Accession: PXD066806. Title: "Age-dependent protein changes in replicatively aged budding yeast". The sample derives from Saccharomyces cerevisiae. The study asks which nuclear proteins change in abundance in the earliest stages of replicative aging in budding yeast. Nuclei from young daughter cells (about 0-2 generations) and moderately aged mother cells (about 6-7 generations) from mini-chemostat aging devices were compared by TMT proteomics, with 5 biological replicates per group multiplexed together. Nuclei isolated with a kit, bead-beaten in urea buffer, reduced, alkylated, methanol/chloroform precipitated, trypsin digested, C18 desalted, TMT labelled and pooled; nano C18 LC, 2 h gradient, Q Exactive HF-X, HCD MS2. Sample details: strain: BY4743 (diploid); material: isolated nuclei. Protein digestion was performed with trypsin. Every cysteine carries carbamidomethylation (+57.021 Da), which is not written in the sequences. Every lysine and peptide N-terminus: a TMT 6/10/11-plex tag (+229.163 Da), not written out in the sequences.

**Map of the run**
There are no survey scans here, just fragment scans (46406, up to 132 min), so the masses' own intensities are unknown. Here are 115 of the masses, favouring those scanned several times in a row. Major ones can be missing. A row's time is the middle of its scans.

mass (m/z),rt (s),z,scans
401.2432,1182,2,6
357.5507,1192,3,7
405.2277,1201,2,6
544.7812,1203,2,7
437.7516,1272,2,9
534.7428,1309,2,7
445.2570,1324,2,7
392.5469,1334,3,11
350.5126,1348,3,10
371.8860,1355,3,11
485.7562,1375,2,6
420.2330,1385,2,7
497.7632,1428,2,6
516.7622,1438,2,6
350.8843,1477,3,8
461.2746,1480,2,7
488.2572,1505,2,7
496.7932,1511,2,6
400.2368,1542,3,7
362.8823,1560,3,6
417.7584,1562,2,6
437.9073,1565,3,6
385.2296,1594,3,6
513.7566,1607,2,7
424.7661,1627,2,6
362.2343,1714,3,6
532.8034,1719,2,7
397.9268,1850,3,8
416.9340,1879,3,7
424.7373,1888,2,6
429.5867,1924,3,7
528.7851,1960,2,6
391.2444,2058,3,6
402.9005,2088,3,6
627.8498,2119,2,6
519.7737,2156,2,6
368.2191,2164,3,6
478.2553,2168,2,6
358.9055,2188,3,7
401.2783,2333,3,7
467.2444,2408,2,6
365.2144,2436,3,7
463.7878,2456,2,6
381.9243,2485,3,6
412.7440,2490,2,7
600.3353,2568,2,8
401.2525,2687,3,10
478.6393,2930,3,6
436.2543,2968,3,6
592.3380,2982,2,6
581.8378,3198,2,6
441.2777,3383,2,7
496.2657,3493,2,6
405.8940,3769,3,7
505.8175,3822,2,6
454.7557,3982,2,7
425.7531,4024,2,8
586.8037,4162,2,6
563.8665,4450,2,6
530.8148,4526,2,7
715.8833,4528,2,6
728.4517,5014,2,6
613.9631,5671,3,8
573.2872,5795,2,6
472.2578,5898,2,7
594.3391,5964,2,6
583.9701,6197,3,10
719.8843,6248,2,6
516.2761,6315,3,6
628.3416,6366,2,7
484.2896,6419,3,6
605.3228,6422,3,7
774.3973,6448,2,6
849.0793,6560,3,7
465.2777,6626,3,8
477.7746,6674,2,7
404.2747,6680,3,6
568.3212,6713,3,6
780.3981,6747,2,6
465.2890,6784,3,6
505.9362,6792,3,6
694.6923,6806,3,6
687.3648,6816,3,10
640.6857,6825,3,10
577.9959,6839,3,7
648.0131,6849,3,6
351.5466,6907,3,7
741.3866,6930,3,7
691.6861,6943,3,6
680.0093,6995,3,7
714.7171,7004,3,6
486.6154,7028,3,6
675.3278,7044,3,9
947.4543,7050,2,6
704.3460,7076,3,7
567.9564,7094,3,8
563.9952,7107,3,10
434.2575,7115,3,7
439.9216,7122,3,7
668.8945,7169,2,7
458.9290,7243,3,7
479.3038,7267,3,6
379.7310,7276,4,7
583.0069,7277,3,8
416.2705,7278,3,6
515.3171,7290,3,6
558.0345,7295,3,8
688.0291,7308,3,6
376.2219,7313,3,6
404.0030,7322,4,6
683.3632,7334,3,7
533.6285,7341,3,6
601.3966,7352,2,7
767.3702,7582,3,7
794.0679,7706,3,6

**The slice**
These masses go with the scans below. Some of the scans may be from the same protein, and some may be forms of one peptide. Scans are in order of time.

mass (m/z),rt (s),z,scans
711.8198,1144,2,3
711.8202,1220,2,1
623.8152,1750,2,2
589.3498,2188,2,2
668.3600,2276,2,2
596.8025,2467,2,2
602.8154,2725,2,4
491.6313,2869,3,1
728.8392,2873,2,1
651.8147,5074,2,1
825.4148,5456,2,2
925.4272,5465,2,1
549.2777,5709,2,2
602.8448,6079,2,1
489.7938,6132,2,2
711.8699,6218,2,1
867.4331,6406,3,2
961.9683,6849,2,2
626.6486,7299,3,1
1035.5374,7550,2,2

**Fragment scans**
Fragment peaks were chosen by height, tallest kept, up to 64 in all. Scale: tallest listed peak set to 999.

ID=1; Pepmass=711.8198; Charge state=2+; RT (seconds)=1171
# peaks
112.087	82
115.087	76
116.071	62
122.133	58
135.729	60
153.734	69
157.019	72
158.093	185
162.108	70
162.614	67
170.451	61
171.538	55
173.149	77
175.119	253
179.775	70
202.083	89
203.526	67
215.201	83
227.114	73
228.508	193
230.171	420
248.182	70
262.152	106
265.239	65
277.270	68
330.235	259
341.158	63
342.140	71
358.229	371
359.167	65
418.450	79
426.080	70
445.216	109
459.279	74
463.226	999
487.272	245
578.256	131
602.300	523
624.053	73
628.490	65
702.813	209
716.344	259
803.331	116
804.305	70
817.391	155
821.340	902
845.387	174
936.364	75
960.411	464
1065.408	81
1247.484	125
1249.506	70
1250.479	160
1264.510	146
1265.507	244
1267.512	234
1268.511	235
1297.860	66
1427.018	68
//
Explained peaks: {"175.119": "y1 +R", "262.152": "y2 +S", "463.226": "y4 +SN", "578.256": "y5 +D", "821.340": "y8 +GGE", "936.364": "y9 +D", "1065.408": "y10 +E", "358.229": "b1 +Q", "487.272": "b2 +E", "602.300": "b3 +D", "716.344": "b5 +GG", "845.387": "b6 +E", "960.411": "b7 +D", "158.093": "y1-NH3", "359.167": "y3-NH3", "445.216": "y4-H2O", "803.331": "y8-H2O", "330.235": "a1", "459.279": "a2", "817.391": "a6", "702.813": "precursor-H2O 2+", "202.083": "int SN", "112.087": "Imm-R-NH3", "230.171": "cleaved tag"}
Assignment: QEDGGEDSNSR - 0.99

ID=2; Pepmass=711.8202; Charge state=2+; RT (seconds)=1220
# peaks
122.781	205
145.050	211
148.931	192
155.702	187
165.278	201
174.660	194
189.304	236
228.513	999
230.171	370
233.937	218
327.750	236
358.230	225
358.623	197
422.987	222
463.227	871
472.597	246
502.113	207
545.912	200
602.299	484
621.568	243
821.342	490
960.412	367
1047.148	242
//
The same precursor as scan 1. Shared peaks include that scan's b1, b3, b7, y4 and y8.
Explained peaks: {"463.227": "y4", "821.342": "y8", "358.230": "b1 +Q", "602.299": "b3 +ED", "960.412": "b7", "230.171": "cleaved tag"}
Assignment: QEDGGEDSNSR - 0.90

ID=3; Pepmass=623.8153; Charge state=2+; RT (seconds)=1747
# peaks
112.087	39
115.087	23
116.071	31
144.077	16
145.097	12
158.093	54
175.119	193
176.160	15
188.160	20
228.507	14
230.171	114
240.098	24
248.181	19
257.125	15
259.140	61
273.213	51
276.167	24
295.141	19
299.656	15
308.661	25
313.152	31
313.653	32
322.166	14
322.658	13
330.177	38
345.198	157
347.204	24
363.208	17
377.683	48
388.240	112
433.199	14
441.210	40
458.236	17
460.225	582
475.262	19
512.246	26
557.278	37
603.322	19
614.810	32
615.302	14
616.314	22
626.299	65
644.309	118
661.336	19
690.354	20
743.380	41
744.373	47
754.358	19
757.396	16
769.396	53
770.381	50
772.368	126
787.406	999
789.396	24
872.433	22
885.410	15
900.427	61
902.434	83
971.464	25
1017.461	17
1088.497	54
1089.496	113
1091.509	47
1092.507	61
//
Explained peaks: {"175.119": "y1 +R", "276.167": "y2 +T", "347.204": "y3 +A", "475.262": "y4 +Q", "603.322": "y5 +Q", "690.354": "y6 +S", "787.406": "y7 +P", "902.434": "y8 +D", "345.198": "b1 +D", "460.225": "b2 +D", "557.278": "b3 +P", "644.309": "b4 +S", "772.368": "b5 +Q", "900.427": "b6 +Q", "971.464": "b7 +A", "158.093": "y1-NH3", "259.140": "y2-NH3", "330.177": "y3-NH3", "458.236": "y4-NH3", "769.396": "y7-H2O", "770.381": "y7-NH3", "885.410": "y8-NH3", "626.299": "b4-H2O", "754.358": "b5-H2O", "616.314": "a4", "744.373": "a5", "872.433": "a6", "614.810": "precursor-H2O 2+", "615.302": "precursor-NH3 2+", "257.125": "int QQ", "295.141": "int PSQ-H2O", "313.152": "int PSQ", "441.210": "int PSQQ", "512.246": "int PSQQA", "112.087": "Imm-R-NH3", "230.171": "cleaved tag"}
Assignment: DDPSQQATR - 0.99

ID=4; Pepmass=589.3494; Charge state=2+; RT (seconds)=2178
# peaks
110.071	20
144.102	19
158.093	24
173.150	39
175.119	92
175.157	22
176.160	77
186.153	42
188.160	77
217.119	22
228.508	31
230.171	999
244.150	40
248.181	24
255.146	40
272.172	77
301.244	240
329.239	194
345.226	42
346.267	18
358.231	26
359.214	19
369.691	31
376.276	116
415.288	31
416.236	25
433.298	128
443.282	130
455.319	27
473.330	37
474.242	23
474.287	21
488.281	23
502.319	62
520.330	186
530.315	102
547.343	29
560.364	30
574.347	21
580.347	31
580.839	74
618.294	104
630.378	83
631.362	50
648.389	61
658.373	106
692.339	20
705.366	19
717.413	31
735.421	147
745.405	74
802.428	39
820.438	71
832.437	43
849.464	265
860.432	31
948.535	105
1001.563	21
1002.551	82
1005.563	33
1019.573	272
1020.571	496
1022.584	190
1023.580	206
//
Explained peaks: {"376.276": "y1 +K", "433.298": "y2 +G", "520.330": "y3 +S", "648.389": "y4 +Q", "735.421": "y5 +S", "849.464": "y6 +N", "329.239": "b1 +V", "443.282": "b2 +N", "530.315": "b3 +S", "658.373": "b4 +Q", "745.405": "b5 +S", "802.428": "b6 +G", "630.378": "y4-H2O", "631.362": "y4-NH3", "717.413": "y5-H2O", "832.437": "y6-NH3", "301.244": "a1", "415.288": "a2", "502.319": "a3", "580.347": "precursor-H2O 2+", "580.839": "precursor-NH3 2+", "230.171": "cleaved tag"}
Assignment: VNSQSGK - 0.99

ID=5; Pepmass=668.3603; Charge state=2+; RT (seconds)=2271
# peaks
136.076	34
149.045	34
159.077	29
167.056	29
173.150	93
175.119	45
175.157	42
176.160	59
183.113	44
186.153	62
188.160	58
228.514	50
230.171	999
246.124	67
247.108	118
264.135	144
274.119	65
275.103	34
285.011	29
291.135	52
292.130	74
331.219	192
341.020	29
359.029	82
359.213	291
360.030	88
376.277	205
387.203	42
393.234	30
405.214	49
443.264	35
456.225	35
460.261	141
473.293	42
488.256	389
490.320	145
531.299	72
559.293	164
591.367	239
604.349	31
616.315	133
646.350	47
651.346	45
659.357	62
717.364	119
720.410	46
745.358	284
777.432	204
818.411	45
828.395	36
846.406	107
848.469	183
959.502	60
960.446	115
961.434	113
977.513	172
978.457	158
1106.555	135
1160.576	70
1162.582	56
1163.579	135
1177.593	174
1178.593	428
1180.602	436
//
Explained peaks: {"376.277": "y1 +K", "490.320": "y2 +N", "591.367": "y3 +T", "720.410": "y4 +E", "777.432": "y5 +G", "848.469": "y6 +A", "977.513": "y7 +E", "359.213": "b1 +E", "488.256": "b2 +E", "559.293": "b3 +A", "616.315": "b4 +G", "745.358": "b5 +E", "846.406": "b6 +T", "960.446": "b7 +N", "473.293": "y2-NH3", "959.502": "y7-H2O", "828.395": "b6-H2O", "331.219": "a1", "460.261": "a2", "531.299": "a3", "717.364": "a5", "818.411": "a6", "659.357": "precursor-H2O 2+", "230.171": "cleaved tag"}
Assignment: EEAGETNK - 0.99

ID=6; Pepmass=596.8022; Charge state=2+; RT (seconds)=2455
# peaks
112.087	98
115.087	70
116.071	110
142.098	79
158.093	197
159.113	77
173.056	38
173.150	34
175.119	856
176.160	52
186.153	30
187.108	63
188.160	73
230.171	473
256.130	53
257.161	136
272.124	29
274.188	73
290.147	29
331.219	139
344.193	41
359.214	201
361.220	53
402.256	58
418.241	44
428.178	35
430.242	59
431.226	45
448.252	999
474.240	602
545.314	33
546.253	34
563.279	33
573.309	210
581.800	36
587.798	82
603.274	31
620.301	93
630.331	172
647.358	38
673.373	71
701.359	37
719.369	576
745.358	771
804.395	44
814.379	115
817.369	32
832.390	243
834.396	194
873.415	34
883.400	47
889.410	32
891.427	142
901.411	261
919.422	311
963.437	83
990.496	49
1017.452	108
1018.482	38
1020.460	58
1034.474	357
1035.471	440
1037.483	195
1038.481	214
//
Explained peaks: {"175.119": "y1 +R", "274.188": "y2 +V", "361.220": "y3 +S", "448.252": "y4 +S", "563.279": "y5 +D", "620.301": "y6 +G", "719.369": "y7 +V", "834.396": "y8 +D", "359.214": "b1 +E", "474.240": "b2 +D", "573.309": "b3 +V", "630.331": "b4 +G", "745.358": "b5 +D", "832.390": "b6 +S", "919.422": "b7 +S", "1018.482": "b8 +V", "158.093": "y1-NH3", "257.161": "y2-NH3", "344.193": "y3-NH3", "430.242": "y4-H2O", "431.226": "y4-NH3", "546.253": "y5-NH3", "603.274": "y6-NH3", "701.359": "y7-H2O", "817.369": "y8-NH3", "814.379": "b6-H2O", "901.411": "b7-H2O", "331.219": "a1", "545.314": "a3", "804.395": "a6", "891.427": "a7", "990.496": "a8", "587.798": "precursor-H2O 2+", "159.113": "int SV-CO", "173.056": "int GD", "187.108": "int SV", "272.124": "int DVG", "112.087": "Imm-R-NH3", "230.171": "cleaved tag"}
Assignment: EDVGDSSVR - 0.99

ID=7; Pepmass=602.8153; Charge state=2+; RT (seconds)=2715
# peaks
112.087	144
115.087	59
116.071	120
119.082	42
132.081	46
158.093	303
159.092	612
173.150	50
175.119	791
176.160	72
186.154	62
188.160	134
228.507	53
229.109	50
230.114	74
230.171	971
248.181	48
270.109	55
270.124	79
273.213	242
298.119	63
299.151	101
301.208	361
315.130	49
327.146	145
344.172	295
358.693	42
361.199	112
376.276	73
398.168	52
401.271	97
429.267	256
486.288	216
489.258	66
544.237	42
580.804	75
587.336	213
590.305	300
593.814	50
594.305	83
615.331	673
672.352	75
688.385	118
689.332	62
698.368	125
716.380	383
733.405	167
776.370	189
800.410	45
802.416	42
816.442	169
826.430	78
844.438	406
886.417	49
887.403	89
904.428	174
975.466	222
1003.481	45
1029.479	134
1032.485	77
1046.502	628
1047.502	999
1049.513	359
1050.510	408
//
Explained peaks: {"175.119": "y1 +R", "361.199": "y2 +W", "489.258": "y3 +Q", "590.305": "y4 +T", "776.370": "y6 +GE", "904.428": "y7 +Q", "301.208": "b1 +A", "429.267": "b2 +Q", "486.288": "b3 +G", "615.331": "b4 +E", "716.380": "b5 +T", "844.438": "b6 +Q", "158.093": "y1-NH3", "344.172": "y2-NH3", "886.417": "y7-H2O", "887.403": "y7-NH3", "698.368": "b5-H2O", "826.430": "b6-H2O", "273.213": "a1", "401.271": "a2", "587.336": "a4", "688.385": "a5", "816.442": "a6", "593.814": "precursor-H2O 2+", "594.305": "precursor-NH3 2+", "230.114": "int TQ", "315.130": "int QGE", "112.087": "Imm-R-NH3", "159.092": "Imm-W", "230.171": "cleaved tag"}
Assignment: AQGETQWR - 0.99

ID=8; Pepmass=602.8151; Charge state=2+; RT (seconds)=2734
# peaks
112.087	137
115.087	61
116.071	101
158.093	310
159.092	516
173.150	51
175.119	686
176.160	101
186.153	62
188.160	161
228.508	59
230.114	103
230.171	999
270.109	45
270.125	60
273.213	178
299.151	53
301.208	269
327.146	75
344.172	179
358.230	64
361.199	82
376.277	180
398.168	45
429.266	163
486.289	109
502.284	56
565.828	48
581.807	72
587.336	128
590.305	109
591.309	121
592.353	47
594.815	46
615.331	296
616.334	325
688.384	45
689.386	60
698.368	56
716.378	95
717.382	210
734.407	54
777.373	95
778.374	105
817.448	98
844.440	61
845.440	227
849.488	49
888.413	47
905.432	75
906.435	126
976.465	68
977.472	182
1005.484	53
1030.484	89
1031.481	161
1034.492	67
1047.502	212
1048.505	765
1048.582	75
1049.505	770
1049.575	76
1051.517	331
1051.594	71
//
Same precursor as scan 7 and at about the same time. The peaks in common include that scan's b2, b3, b4, b5, b6, y1, y2 and y4.
Explained peaks: {"175.119": "y1 +R", "361.199": "y2 +W", "590.305": "y4 +TQ", "301.208": "b1 +A", "429.266": "b2 +Q", "486.289": "b3 +G", "615.331": "b4 +E", "716.378": "b5 +T", "844.440": "b6 +Q", "158.093": "y1-NH3", "344.172": "y2-NH3", "698.368": "b5-H2O", "273.213": "a1", "587.336": "a4", "688.384": "a5", "112.087": "Imm-R-NH3", "159.092": "Imm-W", "230.171": "cleaved tag"}
Assignment: AQGETQWR - 0.99

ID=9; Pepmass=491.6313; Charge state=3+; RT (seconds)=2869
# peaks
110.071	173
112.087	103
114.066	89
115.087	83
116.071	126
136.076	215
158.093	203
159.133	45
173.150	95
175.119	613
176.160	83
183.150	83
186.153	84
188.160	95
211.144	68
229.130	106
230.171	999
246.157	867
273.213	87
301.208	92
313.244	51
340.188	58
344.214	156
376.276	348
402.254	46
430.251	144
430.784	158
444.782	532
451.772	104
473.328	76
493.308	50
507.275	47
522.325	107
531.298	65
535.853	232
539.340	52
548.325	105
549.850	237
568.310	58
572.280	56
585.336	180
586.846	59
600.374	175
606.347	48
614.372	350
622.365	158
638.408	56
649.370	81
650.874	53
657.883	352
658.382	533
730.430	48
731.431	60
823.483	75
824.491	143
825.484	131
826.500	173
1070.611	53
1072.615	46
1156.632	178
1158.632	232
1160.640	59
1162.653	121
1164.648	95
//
Explained peaks: {"175.119": "y1 +R", "246.157": "y2 +A", "585.336": "y5 +PLE", "522.325": "y7 2+ +TK", "586.846": "y8 2+ +E", "301.208": "b1 +A", "430.251": "b2 +E", "531.298": "b3 +T", "444.782": "b4 2+ +K", "493.308": "b5 2+ +P", "549.850": "b6 2+ +L", "614.372": "b7 2+ +E", "158.093": "y1-NH3", "229.130": "y2-NH3", "568.310": "y5-NH3", "273.213": "a1", "402.254": "a2", "340.188": "int PLE", "112.087": "Imm-R-NH3", "230.171": "cleaved tag"}
Assignment: AETKPLEAR - 0.99

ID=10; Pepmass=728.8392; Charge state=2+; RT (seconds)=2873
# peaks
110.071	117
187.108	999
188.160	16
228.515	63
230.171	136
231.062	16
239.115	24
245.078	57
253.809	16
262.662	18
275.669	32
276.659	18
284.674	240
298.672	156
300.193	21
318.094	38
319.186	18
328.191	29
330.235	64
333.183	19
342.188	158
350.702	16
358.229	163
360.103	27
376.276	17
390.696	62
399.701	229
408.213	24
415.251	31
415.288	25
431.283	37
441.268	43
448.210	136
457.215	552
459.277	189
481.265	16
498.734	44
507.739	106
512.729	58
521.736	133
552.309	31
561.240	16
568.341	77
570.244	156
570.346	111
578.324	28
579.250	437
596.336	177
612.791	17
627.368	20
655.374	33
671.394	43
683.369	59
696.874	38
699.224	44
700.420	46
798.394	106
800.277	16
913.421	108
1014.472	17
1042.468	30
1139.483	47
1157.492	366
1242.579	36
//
Explained peaks: {"187.108": "y2 +PA", "300.193": "y3 +L", "358.229": "b1 +Q", "459.277": "b2 +T", "596.336": "b3 +H", "683.369": "b4 +S", "798.394": "b5 +D", "399.701": "b5 2+", "913.421": "b6 +D", "457.215": "b6 2+", "1042.468": "b7 +E", "521.736": "b7 2+", "1157.492": "b8 +D", "579.250": "b8 2+", "441.268": "b2-H2O", "578.324": "b3-H2O", "390.696": "b5-H2O 2+", "448.210": "b6-H2O 2+", "512.729": "b7-H2O 2+", "1139.483": "b8-H2O", "570.244": "b8-H2O 2+", "330.235": "a1", "431.283": "a2", "568.341": "a3", "655.374": "a4", "1014.472": "a7", "231.062": "int DD", "239.115": "int TH", "245.078": "int DE", "318.094": "int SDD", "360.103": "int DDE", "110.071": "Imm-H", "230.171": "cleaved tag"}
Assignment: QTHSDDEDLPA - 0.99

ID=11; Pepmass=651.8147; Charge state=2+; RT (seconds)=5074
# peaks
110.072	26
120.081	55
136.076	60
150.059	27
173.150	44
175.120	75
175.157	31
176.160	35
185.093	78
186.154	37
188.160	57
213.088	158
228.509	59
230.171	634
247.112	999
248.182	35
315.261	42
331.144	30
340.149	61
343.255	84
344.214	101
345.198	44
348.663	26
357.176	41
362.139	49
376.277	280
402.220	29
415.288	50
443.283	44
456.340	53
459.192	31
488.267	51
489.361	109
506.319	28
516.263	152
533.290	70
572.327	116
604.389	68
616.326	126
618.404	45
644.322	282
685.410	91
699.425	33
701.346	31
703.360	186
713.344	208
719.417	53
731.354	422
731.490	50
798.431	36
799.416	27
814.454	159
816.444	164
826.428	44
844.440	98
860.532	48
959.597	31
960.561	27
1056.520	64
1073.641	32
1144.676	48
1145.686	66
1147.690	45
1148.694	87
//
Explained peaks: {"150.059": "y1 +M", "247.112": "y2 +P", "362.139": "y3 +D", "459.192": "y4 +P", "345.198": "b1 +D", "402.220": "b2 +G", "516.263": "b3 +N", "644.322": "b4 +Q", "731.354": "b5 +S", "844.440": "b6 +L", "1056.520": "b8 +PD", "713.344": "b5-H2O", "826.428": "b6-H2O", "488.267": "a3", "616.326": "a4", "703.360": "a5", "816.444": "a6", "230.171": "cleaved tag"}
Assignment: DGNQSLPDPM - 0.99

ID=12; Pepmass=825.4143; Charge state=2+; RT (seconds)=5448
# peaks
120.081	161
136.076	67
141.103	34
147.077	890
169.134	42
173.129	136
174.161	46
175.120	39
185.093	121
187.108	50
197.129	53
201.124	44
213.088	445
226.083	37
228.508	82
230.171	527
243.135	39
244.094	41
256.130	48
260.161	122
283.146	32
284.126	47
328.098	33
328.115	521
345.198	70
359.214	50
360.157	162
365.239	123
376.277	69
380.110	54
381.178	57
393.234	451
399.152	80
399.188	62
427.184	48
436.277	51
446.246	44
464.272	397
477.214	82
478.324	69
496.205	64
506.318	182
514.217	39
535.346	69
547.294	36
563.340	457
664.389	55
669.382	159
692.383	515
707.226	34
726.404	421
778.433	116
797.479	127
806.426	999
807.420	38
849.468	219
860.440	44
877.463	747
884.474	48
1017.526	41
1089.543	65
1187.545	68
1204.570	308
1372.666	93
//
Explained peaks: {"147.077": "y1 +Q", "260.161": "y2 +I", "393.234": "b1 +Y", "464.272": "b2 +A", "563.340": "b3 +V", "692.383": "b4 +E", "806.426": "b5 +N", "877.463": "b6 +A", "1089.543": "b8 +PD", "1204.570": "b9 +D", "243.135": "y2-NH3", "860.440": "b6-NH3", "1187.545": "b9-NH3", "1372.666": "b11-H2O", "365.239": "a1", "436.277": "a2", "535.346": "a3", "664.389": "a4", "778.433": "a5", "849.468": "a6", "173.129": "int SI-CO", "185.093": "int PD-CO", "187.108": "int VS", "201.124": "int SI", "213.088": "int PD", "226.083": "int EN-H2O", "244.094": "int EN", "284.126": "int APD", "328.115": "int PDD", "399.152": "int APDD", "427.184": "int PDDV", "514.217": "int PDDVS", "136.076": "Imm-Y", "230.171": "cleaved tag"}
Assignment: YAVENAPDDVSIQ - 0.99

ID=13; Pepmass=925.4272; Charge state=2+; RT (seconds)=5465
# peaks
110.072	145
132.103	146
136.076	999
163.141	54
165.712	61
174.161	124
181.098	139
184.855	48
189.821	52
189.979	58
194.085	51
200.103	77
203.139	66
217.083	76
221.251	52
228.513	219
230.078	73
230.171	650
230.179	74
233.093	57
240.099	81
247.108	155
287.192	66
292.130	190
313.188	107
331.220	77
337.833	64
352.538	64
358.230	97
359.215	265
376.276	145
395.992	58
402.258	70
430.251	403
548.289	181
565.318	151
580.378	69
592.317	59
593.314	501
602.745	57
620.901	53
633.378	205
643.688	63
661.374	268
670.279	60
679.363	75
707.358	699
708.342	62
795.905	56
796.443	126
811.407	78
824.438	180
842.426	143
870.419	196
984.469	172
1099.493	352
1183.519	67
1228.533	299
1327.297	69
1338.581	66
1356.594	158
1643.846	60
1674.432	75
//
Explained peaks: {"132.103": "y1 +I", "203.139": "y2 +A", "359.215": "b1 +E", "430.251": "b2 +A", "593.314": "b3 +Y", "707.358": "b4 +N", "870.419": "b5 +Y", "984.469": "b6 +N", "1099.493": "b7 +D", "1228.533": "b8 +E", "1356.594": "b9 +Q", "313.188": "y3-H2O", "1338.581": "b9-H2O", "331.220": "a1", "402.258": "a2", "565.318": "a3", "679.363": "a4", "842.426": "a5", "200.103": "int QA", "230.078": "int ND", "292.130": "int QY", "136.076": "Imm-Y", "230.171": "cleaved tag"}
Assignment: EAYNYNDEQYQAI - 0.99

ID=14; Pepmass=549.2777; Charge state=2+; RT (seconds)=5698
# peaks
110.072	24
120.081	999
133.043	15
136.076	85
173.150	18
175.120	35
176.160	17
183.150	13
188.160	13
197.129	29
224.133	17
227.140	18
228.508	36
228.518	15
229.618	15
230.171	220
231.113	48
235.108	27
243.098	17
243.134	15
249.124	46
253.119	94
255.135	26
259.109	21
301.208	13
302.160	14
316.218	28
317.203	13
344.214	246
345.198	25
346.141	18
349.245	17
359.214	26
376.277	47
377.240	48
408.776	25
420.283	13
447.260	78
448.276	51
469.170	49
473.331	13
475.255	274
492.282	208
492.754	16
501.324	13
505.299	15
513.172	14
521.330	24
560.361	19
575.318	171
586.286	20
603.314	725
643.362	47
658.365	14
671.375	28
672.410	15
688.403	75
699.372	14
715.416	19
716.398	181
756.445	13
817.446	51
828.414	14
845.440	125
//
Explained peaks: {"253.119": "y2 +FS", "344.214": "b1 +N", "475.255": "b2 +M", "603.314": "b3 +Q", "716.398": "b4 +I", "845.440": "b5 +E", "235.108": "y2-H2O", "586.286": "b3-NH3", "699.372": "b4-NH3", "828.414": "b5-NH3", "316.218": "a1", "447.260": "a2", "575.318": "a3", "688.403": "a4", "817.446": "a5", "243.134": "int IE", "120.081": "Imm-F", "230.171": "cleaved tag"}
Assignment: NMQIEFS - 0.90

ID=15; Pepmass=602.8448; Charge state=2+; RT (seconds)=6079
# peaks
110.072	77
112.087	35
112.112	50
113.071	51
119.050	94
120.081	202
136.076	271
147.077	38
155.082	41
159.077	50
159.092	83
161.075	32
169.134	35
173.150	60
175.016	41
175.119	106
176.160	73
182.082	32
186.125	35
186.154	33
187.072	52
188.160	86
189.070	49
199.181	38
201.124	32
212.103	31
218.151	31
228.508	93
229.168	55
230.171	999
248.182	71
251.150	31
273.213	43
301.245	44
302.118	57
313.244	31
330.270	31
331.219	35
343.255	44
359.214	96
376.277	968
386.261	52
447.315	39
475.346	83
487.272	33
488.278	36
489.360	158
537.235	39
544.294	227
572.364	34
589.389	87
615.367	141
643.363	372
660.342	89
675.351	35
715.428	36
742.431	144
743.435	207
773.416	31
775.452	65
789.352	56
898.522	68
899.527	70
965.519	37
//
Explained peaks: none made
Assignment: no confident match

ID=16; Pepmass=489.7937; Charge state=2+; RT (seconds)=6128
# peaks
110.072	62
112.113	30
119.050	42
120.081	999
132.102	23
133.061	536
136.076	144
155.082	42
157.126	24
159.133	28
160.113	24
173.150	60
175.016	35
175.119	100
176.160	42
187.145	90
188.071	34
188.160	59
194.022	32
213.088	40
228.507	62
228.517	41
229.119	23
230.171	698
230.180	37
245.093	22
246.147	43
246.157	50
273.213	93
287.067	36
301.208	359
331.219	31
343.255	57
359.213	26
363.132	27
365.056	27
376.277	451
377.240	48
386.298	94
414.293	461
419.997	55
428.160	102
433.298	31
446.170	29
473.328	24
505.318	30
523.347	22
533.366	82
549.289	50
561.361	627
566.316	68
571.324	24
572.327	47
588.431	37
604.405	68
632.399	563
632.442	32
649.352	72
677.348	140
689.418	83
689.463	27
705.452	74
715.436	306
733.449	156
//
Explained peaks: {"133.061": "y1 +N", "246.147": "y2 +I", "301.208": "b1 +A", "414.293": "b2 +I", "561.361": "b3 +F", "632.399": "b4 +A", "733.449": "b5 +T", "229.119": "y2-NH3", "715.436": "b5-H2O", "273.213": "a1", "386.298": "a2", "533.366": "a3", "604.405": "a4", "705.452": "a5", "120.081": "Imm-F", "230.171": "cleaved tag"}
Assignment: AIFATIN - 0.95

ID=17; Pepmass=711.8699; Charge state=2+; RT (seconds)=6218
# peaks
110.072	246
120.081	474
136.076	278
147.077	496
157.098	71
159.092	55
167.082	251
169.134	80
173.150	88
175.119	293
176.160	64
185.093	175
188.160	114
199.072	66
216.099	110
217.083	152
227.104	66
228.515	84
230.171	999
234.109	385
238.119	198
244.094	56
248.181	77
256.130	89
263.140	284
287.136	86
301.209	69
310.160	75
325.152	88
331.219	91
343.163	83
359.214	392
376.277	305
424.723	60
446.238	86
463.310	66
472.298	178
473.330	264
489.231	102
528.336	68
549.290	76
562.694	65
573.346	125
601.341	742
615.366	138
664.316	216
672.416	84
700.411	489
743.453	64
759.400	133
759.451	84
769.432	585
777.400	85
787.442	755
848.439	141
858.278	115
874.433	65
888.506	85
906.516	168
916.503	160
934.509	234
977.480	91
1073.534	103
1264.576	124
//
Explained peaks: {"147.077": "y1 +Q", "234.109": "y2 +S", "489.231": "y5 +PSA", "359.214": "b1 +E", "472.298": "b2 +I", "601.341": "b3 +E", "700.411": "b4 +V", "787.442": "b5 +S", "934.509": "b6 +F", "216.099": "y2-H2O", "217.083": "y2-NH3", "287.136": "y3-H2O", "769.432": "b5-H2O", "916.503": "b6-H2O", "331.219": "a1", "573.346": "a3", "672.416": "a4", "759.451": "a5", "906.516": "a6", "157.098": "int PS-CO", "167.082": "int PS-H2O", "185.093": "int PS", "238.119": "int PSA-H2O", "256.130": "int PSA", "343.163": "int PSAS", "120.081": "Imm-F", "230.171": "cleaved tag"}
Assignment: EIEVSFPSASQ - 0.99

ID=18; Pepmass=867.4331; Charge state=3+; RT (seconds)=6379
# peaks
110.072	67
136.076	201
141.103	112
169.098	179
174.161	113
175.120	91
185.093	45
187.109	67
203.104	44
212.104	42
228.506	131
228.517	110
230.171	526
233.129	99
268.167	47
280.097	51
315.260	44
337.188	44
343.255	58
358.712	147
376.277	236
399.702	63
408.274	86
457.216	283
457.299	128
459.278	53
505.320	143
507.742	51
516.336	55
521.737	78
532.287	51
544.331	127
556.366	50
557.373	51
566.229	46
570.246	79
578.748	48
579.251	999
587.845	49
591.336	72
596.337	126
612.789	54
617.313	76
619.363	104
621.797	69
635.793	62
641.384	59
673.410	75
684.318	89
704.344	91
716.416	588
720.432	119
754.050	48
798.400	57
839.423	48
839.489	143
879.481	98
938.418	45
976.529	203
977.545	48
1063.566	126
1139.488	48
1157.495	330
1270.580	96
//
Relative to scan 10, this peptide measures about 1143.61 Da heavier. The peaks in common include scan 10's b2, b3, b5, b5 2+, b6 2+, b7 2+, b8 and b8 2+.
Explained peaks: {"376.277": "y1 +K", "505.320": "y2 +E", "619.363": "y3 +N", "716.416": "y4 +P", "358.712": "y4 2+", "879.481": "y5 +Y", "976.529": "y6 +P", "1063.566": "y7 +S", "532.287": "y7 2+", "459.278": "b2 +QT", "596.337": "b3 +H", "798.400": "b5 +SD", "399.702": "b5 2+", "457.216": "b6 2+ +D", "521.737": "b7 2+ +E", "1157.495": "b8 +D", "579.251": "b8 2+", "1270.580": "b9 +L", "635.793": "b9 2+", "684.318": "b10 2+ +P", "1139.488": "b8-H2O", "570.246": "b8-H2O 2+", "141.103": "int PA-CO", "169.098": "int PA", "185.093": "int SP", "187.109": "int VS", "212.104": "int PN", "268.167": "int PAV", "110.072": "Imm-H", "136.076": "Imm-Y", "230.171": "cleaved tag"}
Assignment: QTHSDDEDLPAVSPYPNEK - 0.99

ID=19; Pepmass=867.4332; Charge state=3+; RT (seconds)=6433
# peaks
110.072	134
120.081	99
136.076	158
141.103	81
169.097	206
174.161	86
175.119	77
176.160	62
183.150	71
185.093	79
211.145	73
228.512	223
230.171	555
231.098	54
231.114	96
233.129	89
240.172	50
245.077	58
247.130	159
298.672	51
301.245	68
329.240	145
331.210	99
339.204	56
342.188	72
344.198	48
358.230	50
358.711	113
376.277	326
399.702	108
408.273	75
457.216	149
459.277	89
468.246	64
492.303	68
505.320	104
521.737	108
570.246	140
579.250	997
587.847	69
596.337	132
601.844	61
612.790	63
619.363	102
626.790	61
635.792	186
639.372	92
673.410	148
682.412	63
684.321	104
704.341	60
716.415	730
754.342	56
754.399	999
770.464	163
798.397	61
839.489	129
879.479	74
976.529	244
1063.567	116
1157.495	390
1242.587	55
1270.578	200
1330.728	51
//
The same precursor as scan 18. The peaks in common include that scan's y1, y2, y3, y4, y4 2+, y5, y6 and y7.
Explained peaks: {"376.277": "y1 +K", "505.320": "y2 +E", "619.363": "y3 +N", "716.415": "y4 +P", "358.711": "y4 2+", "879.479": "y5 +Y", "976.529": "y6 +P", "1063.567": "y7 +S", "1330.728": "y10 +PAV", "358.230": "b1 +Q", "459.277": "b2 +T", "596.337": "b3 +H", "298.672": "b3 2+", "342.188": "b4 2+ +S", "798.397": "b5 +D", "399.702": "b5 2+", "457.216": "b6 2+ +D", "521.737": "b7 2+ +E", "1157.495": "b8 +D", "579.250": "b8 2+", "1270.578": "b9 +L", "635.792": "b9 2+", "684.321": "b10 2+ +P", "570.246": "b8-H2O 2+", "626.790": "b9-H2O 2+", "1242.587": "a9", "141.103": "int PA-CO", "169.097": "int PA", "183.150": "int LP-CO", "185.093": "int SP", "211.145": "int LP", "245.077": "int DE", "110.072": "Imm-H", "136.076": "Imm-Y", "230.171": "cleaved tag"}
Assignment: QTHSDDEDLPAVSPYPNEK - 0.99

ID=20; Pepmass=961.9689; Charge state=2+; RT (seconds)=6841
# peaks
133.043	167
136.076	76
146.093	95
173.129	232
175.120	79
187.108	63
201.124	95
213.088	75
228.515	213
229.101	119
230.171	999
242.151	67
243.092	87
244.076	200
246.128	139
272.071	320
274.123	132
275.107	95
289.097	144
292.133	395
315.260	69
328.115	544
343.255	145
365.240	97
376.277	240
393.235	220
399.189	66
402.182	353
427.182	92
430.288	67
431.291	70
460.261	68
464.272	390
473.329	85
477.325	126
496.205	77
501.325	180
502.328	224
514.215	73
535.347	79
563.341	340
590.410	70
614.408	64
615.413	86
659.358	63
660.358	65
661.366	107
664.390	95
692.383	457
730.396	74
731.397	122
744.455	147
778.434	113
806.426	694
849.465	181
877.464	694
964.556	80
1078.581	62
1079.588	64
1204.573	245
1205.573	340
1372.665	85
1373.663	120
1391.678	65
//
Relative to scan 12, the neutral mass is about 273.11 Da heavier. Recurring here: that scan's b1, b2, b3, b4, b5, b6 and b9.
Explained peaks: {"292.133": "y2 +CL", "393.235": "b1 +Y", "464.272": "b2 +A", "563.341": "b3 +V", "692.383": "b4 +E", "806.426": "b5 +N", "877.464": "b6 +A", "1204.573": "b9 +PDD", "274.123": "y2-H2O", "402.182": "y3-H2O", "1372.665": "b11-H2O", "365.240": "a1", "535.347": "a3", "664.390": "a4", "778.434": "a5", "849.465": "a6", "328.115": "int PDD", "427.182": "int PDDV", "514.215": "int PDDVS", "133.043": "Imm-C(cam)", "136.076": "Imm-Y", "230.171": "cleaved tag", "1205.573": "b9 isotope", "1373.663": "b11-H2O isotope"}
Assignment: YAVENAPDDVSIQCL - 0.99

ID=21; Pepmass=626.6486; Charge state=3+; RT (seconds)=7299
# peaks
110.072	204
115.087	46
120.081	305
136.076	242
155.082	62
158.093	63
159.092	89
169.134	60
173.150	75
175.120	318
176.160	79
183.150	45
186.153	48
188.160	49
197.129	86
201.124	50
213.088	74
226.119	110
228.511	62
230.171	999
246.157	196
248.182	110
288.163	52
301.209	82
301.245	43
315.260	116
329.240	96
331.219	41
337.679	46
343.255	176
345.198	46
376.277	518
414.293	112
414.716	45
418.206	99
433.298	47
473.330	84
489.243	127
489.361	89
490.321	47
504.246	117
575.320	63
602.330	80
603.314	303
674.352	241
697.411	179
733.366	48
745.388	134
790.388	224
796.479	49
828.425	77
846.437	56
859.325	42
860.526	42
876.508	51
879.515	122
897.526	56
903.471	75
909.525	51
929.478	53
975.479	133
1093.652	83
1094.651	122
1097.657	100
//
Explained peaks: {"175.120": "y1 +R", "418.206": "y4 +GAD", "489.243": "y5 +A", "602.330": "y6 +L", "733.366": "y7 +M", "790.388": "y8 +G", "903.471": "y9 +L", "504.246": "b3 +GCG", "603.314": "b4 +V", "674.352": "b5 +A", "745.388": "b6 +A", "846.437": "b7 +T", "975.479": "b8 +E", "158.093": "y1-NH3", "828.425": "b7-H2O", "575.320": "a4", "230.171": "cleaved tag"}
Assignment: GCGVAATELGMLAGADR - 0.99

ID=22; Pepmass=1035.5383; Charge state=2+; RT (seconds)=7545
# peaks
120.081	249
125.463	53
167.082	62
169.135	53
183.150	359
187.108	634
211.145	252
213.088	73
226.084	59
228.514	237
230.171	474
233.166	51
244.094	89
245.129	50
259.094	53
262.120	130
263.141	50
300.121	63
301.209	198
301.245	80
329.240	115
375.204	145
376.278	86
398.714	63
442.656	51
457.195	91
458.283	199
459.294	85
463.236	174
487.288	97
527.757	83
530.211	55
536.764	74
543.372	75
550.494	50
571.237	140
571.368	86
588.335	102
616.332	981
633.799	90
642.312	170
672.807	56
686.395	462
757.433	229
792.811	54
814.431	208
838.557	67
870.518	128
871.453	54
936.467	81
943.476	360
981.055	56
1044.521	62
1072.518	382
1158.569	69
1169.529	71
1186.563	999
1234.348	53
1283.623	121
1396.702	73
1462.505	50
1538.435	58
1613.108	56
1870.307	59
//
Explained peaks: {"187.108": "y2 +PA", "301.209": "b1 +A", "487.288": "b2 +W", "616.332": "b3 +E", "814.431": "b5 +PT", "943.476": "b6 +E", "1072.518": "b7 +E", "1186.563": "b8 +N", "1283.623": "b9 +P", "1396.702": "b10 +I", "1169.529": "b8-NH3", "459.294": "a2", "588.335": "a3", "1044.521": "a7", "1158.569": "a8", "183.150": "int PI-CO", "211.145": "int PI", "226.084": "int EN-H2O", "244.094": "int EN", "259.094": "int EE", "262.120": "int FN", "375.204": "int IFN", "457.195": "int EPTE", "571.237": "int PTEEN", "120.081": "Imm-F", "230.171": "cleaved tag"}
Assignment: AWEPTEENPIIFNLPA - 0.99

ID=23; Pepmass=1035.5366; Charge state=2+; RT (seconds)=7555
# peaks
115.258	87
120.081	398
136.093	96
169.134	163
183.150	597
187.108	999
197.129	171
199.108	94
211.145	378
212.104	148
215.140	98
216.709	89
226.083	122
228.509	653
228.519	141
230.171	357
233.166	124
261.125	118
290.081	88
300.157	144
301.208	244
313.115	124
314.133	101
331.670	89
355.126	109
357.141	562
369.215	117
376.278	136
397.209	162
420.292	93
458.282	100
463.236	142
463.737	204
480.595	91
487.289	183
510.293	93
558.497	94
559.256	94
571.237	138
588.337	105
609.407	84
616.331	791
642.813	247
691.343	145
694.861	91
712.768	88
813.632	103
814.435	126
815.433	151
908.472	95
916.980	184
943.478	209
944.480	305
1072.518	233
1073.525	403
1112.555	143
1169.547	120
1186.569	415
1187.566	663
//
The same precursor as scan 22 and at about the same time. Recurring here: that scan's b1, b2, b3, b5, b6, b7, b8 and y2.
Explained peaks: {"187.108": "y2 +PA", "301.208": "b1 +A", "487.289": "b2 +W", "616.331": "b3 +E", "814.435": "b5 +PT", "943.478": "b6 +E", "1072.518": "b7 +E", "1186.569": "b8 +N", "397.209": "y4-NH3", "588.337": "a3", "571.237": "int PTEEN", "120.081": "Imm-F", "230.171": "cleaved tag"}
Assignment: AWEPTEENPIIFNLPA - 0.99

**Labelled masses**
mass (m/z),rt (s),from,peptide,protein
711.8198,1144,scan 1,QEDGGEDSNSR,HSP42
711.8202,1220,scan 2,QEDGGEDSNSR,HSP42
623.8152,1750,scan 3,DDPSQQATR,LEU4 (or a close relative)
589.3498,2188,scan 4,VNSQSGK,LEU4 (or a close relative)
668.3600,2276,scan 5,EEAGETNK,HSP42
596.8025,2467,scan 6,EDVGDSSVR,LEU4
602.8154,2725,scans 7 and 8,AQGETQWR,LEU4
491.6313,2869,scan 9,AETKPLEAR,LYS1
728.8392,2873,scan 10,QTHSDDEDLPA,LYS1
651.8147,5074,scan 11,DGNQSLPDPM,LEU4 (or a close relative)
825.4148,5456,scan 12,YAVENAPDDVSIQ,LEU4
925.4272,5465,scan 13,EAYNYNDEQYQAI,LEU4
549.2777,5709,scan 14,NMQIEFS,LEU4
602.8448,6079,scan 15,unassigned,-
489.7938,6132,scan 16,AIFATIN,LEU4
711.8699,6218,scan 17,EIEVSFPSASQ,LEU4 (or a close relative)
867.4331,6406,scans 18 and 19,QTHSDDEDLPAVSPYPNEK,LYS1
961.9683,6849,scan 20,YAVENAPDDVSIQCL,LEU4
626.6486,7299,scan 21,GCGVAATELGMLAGADR,LEU4 (or a close relative)
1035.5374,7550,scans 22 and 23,AWEPTEENPIIFNLPA,LEU4 (or a close relative)

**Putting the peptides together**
- Scans 1, 2 and 5: 2 peptides of Heat shock protein 42 (HSP42, Q12329). These scans cover residues 109-119 and 187-194 of its 375 residues.
- Scans 3, 4, 6, 7, 8, 11, 12, 13, 14, 16, 17, 20, 21, 22 and 23: 13 peptides of 2-isopropylmalate synthase (LEU4, P06208). These scans cover residues 70-79, 98-108, 116-130, 192-200, 228-243, 281-297, 385-392, 413-419, 437-443, 468-480 and 577-592 of its 619 residues. 6 of the peptides could also come from a close relative.
- Scans 9, 10, 18 and 19: 3 peptides of Saccharopine dehydrogenase [NAD(+), L-lysine-forming] (LYS1, P38998). These scans cover residues 10-18 and 155-173 of its 373 residues.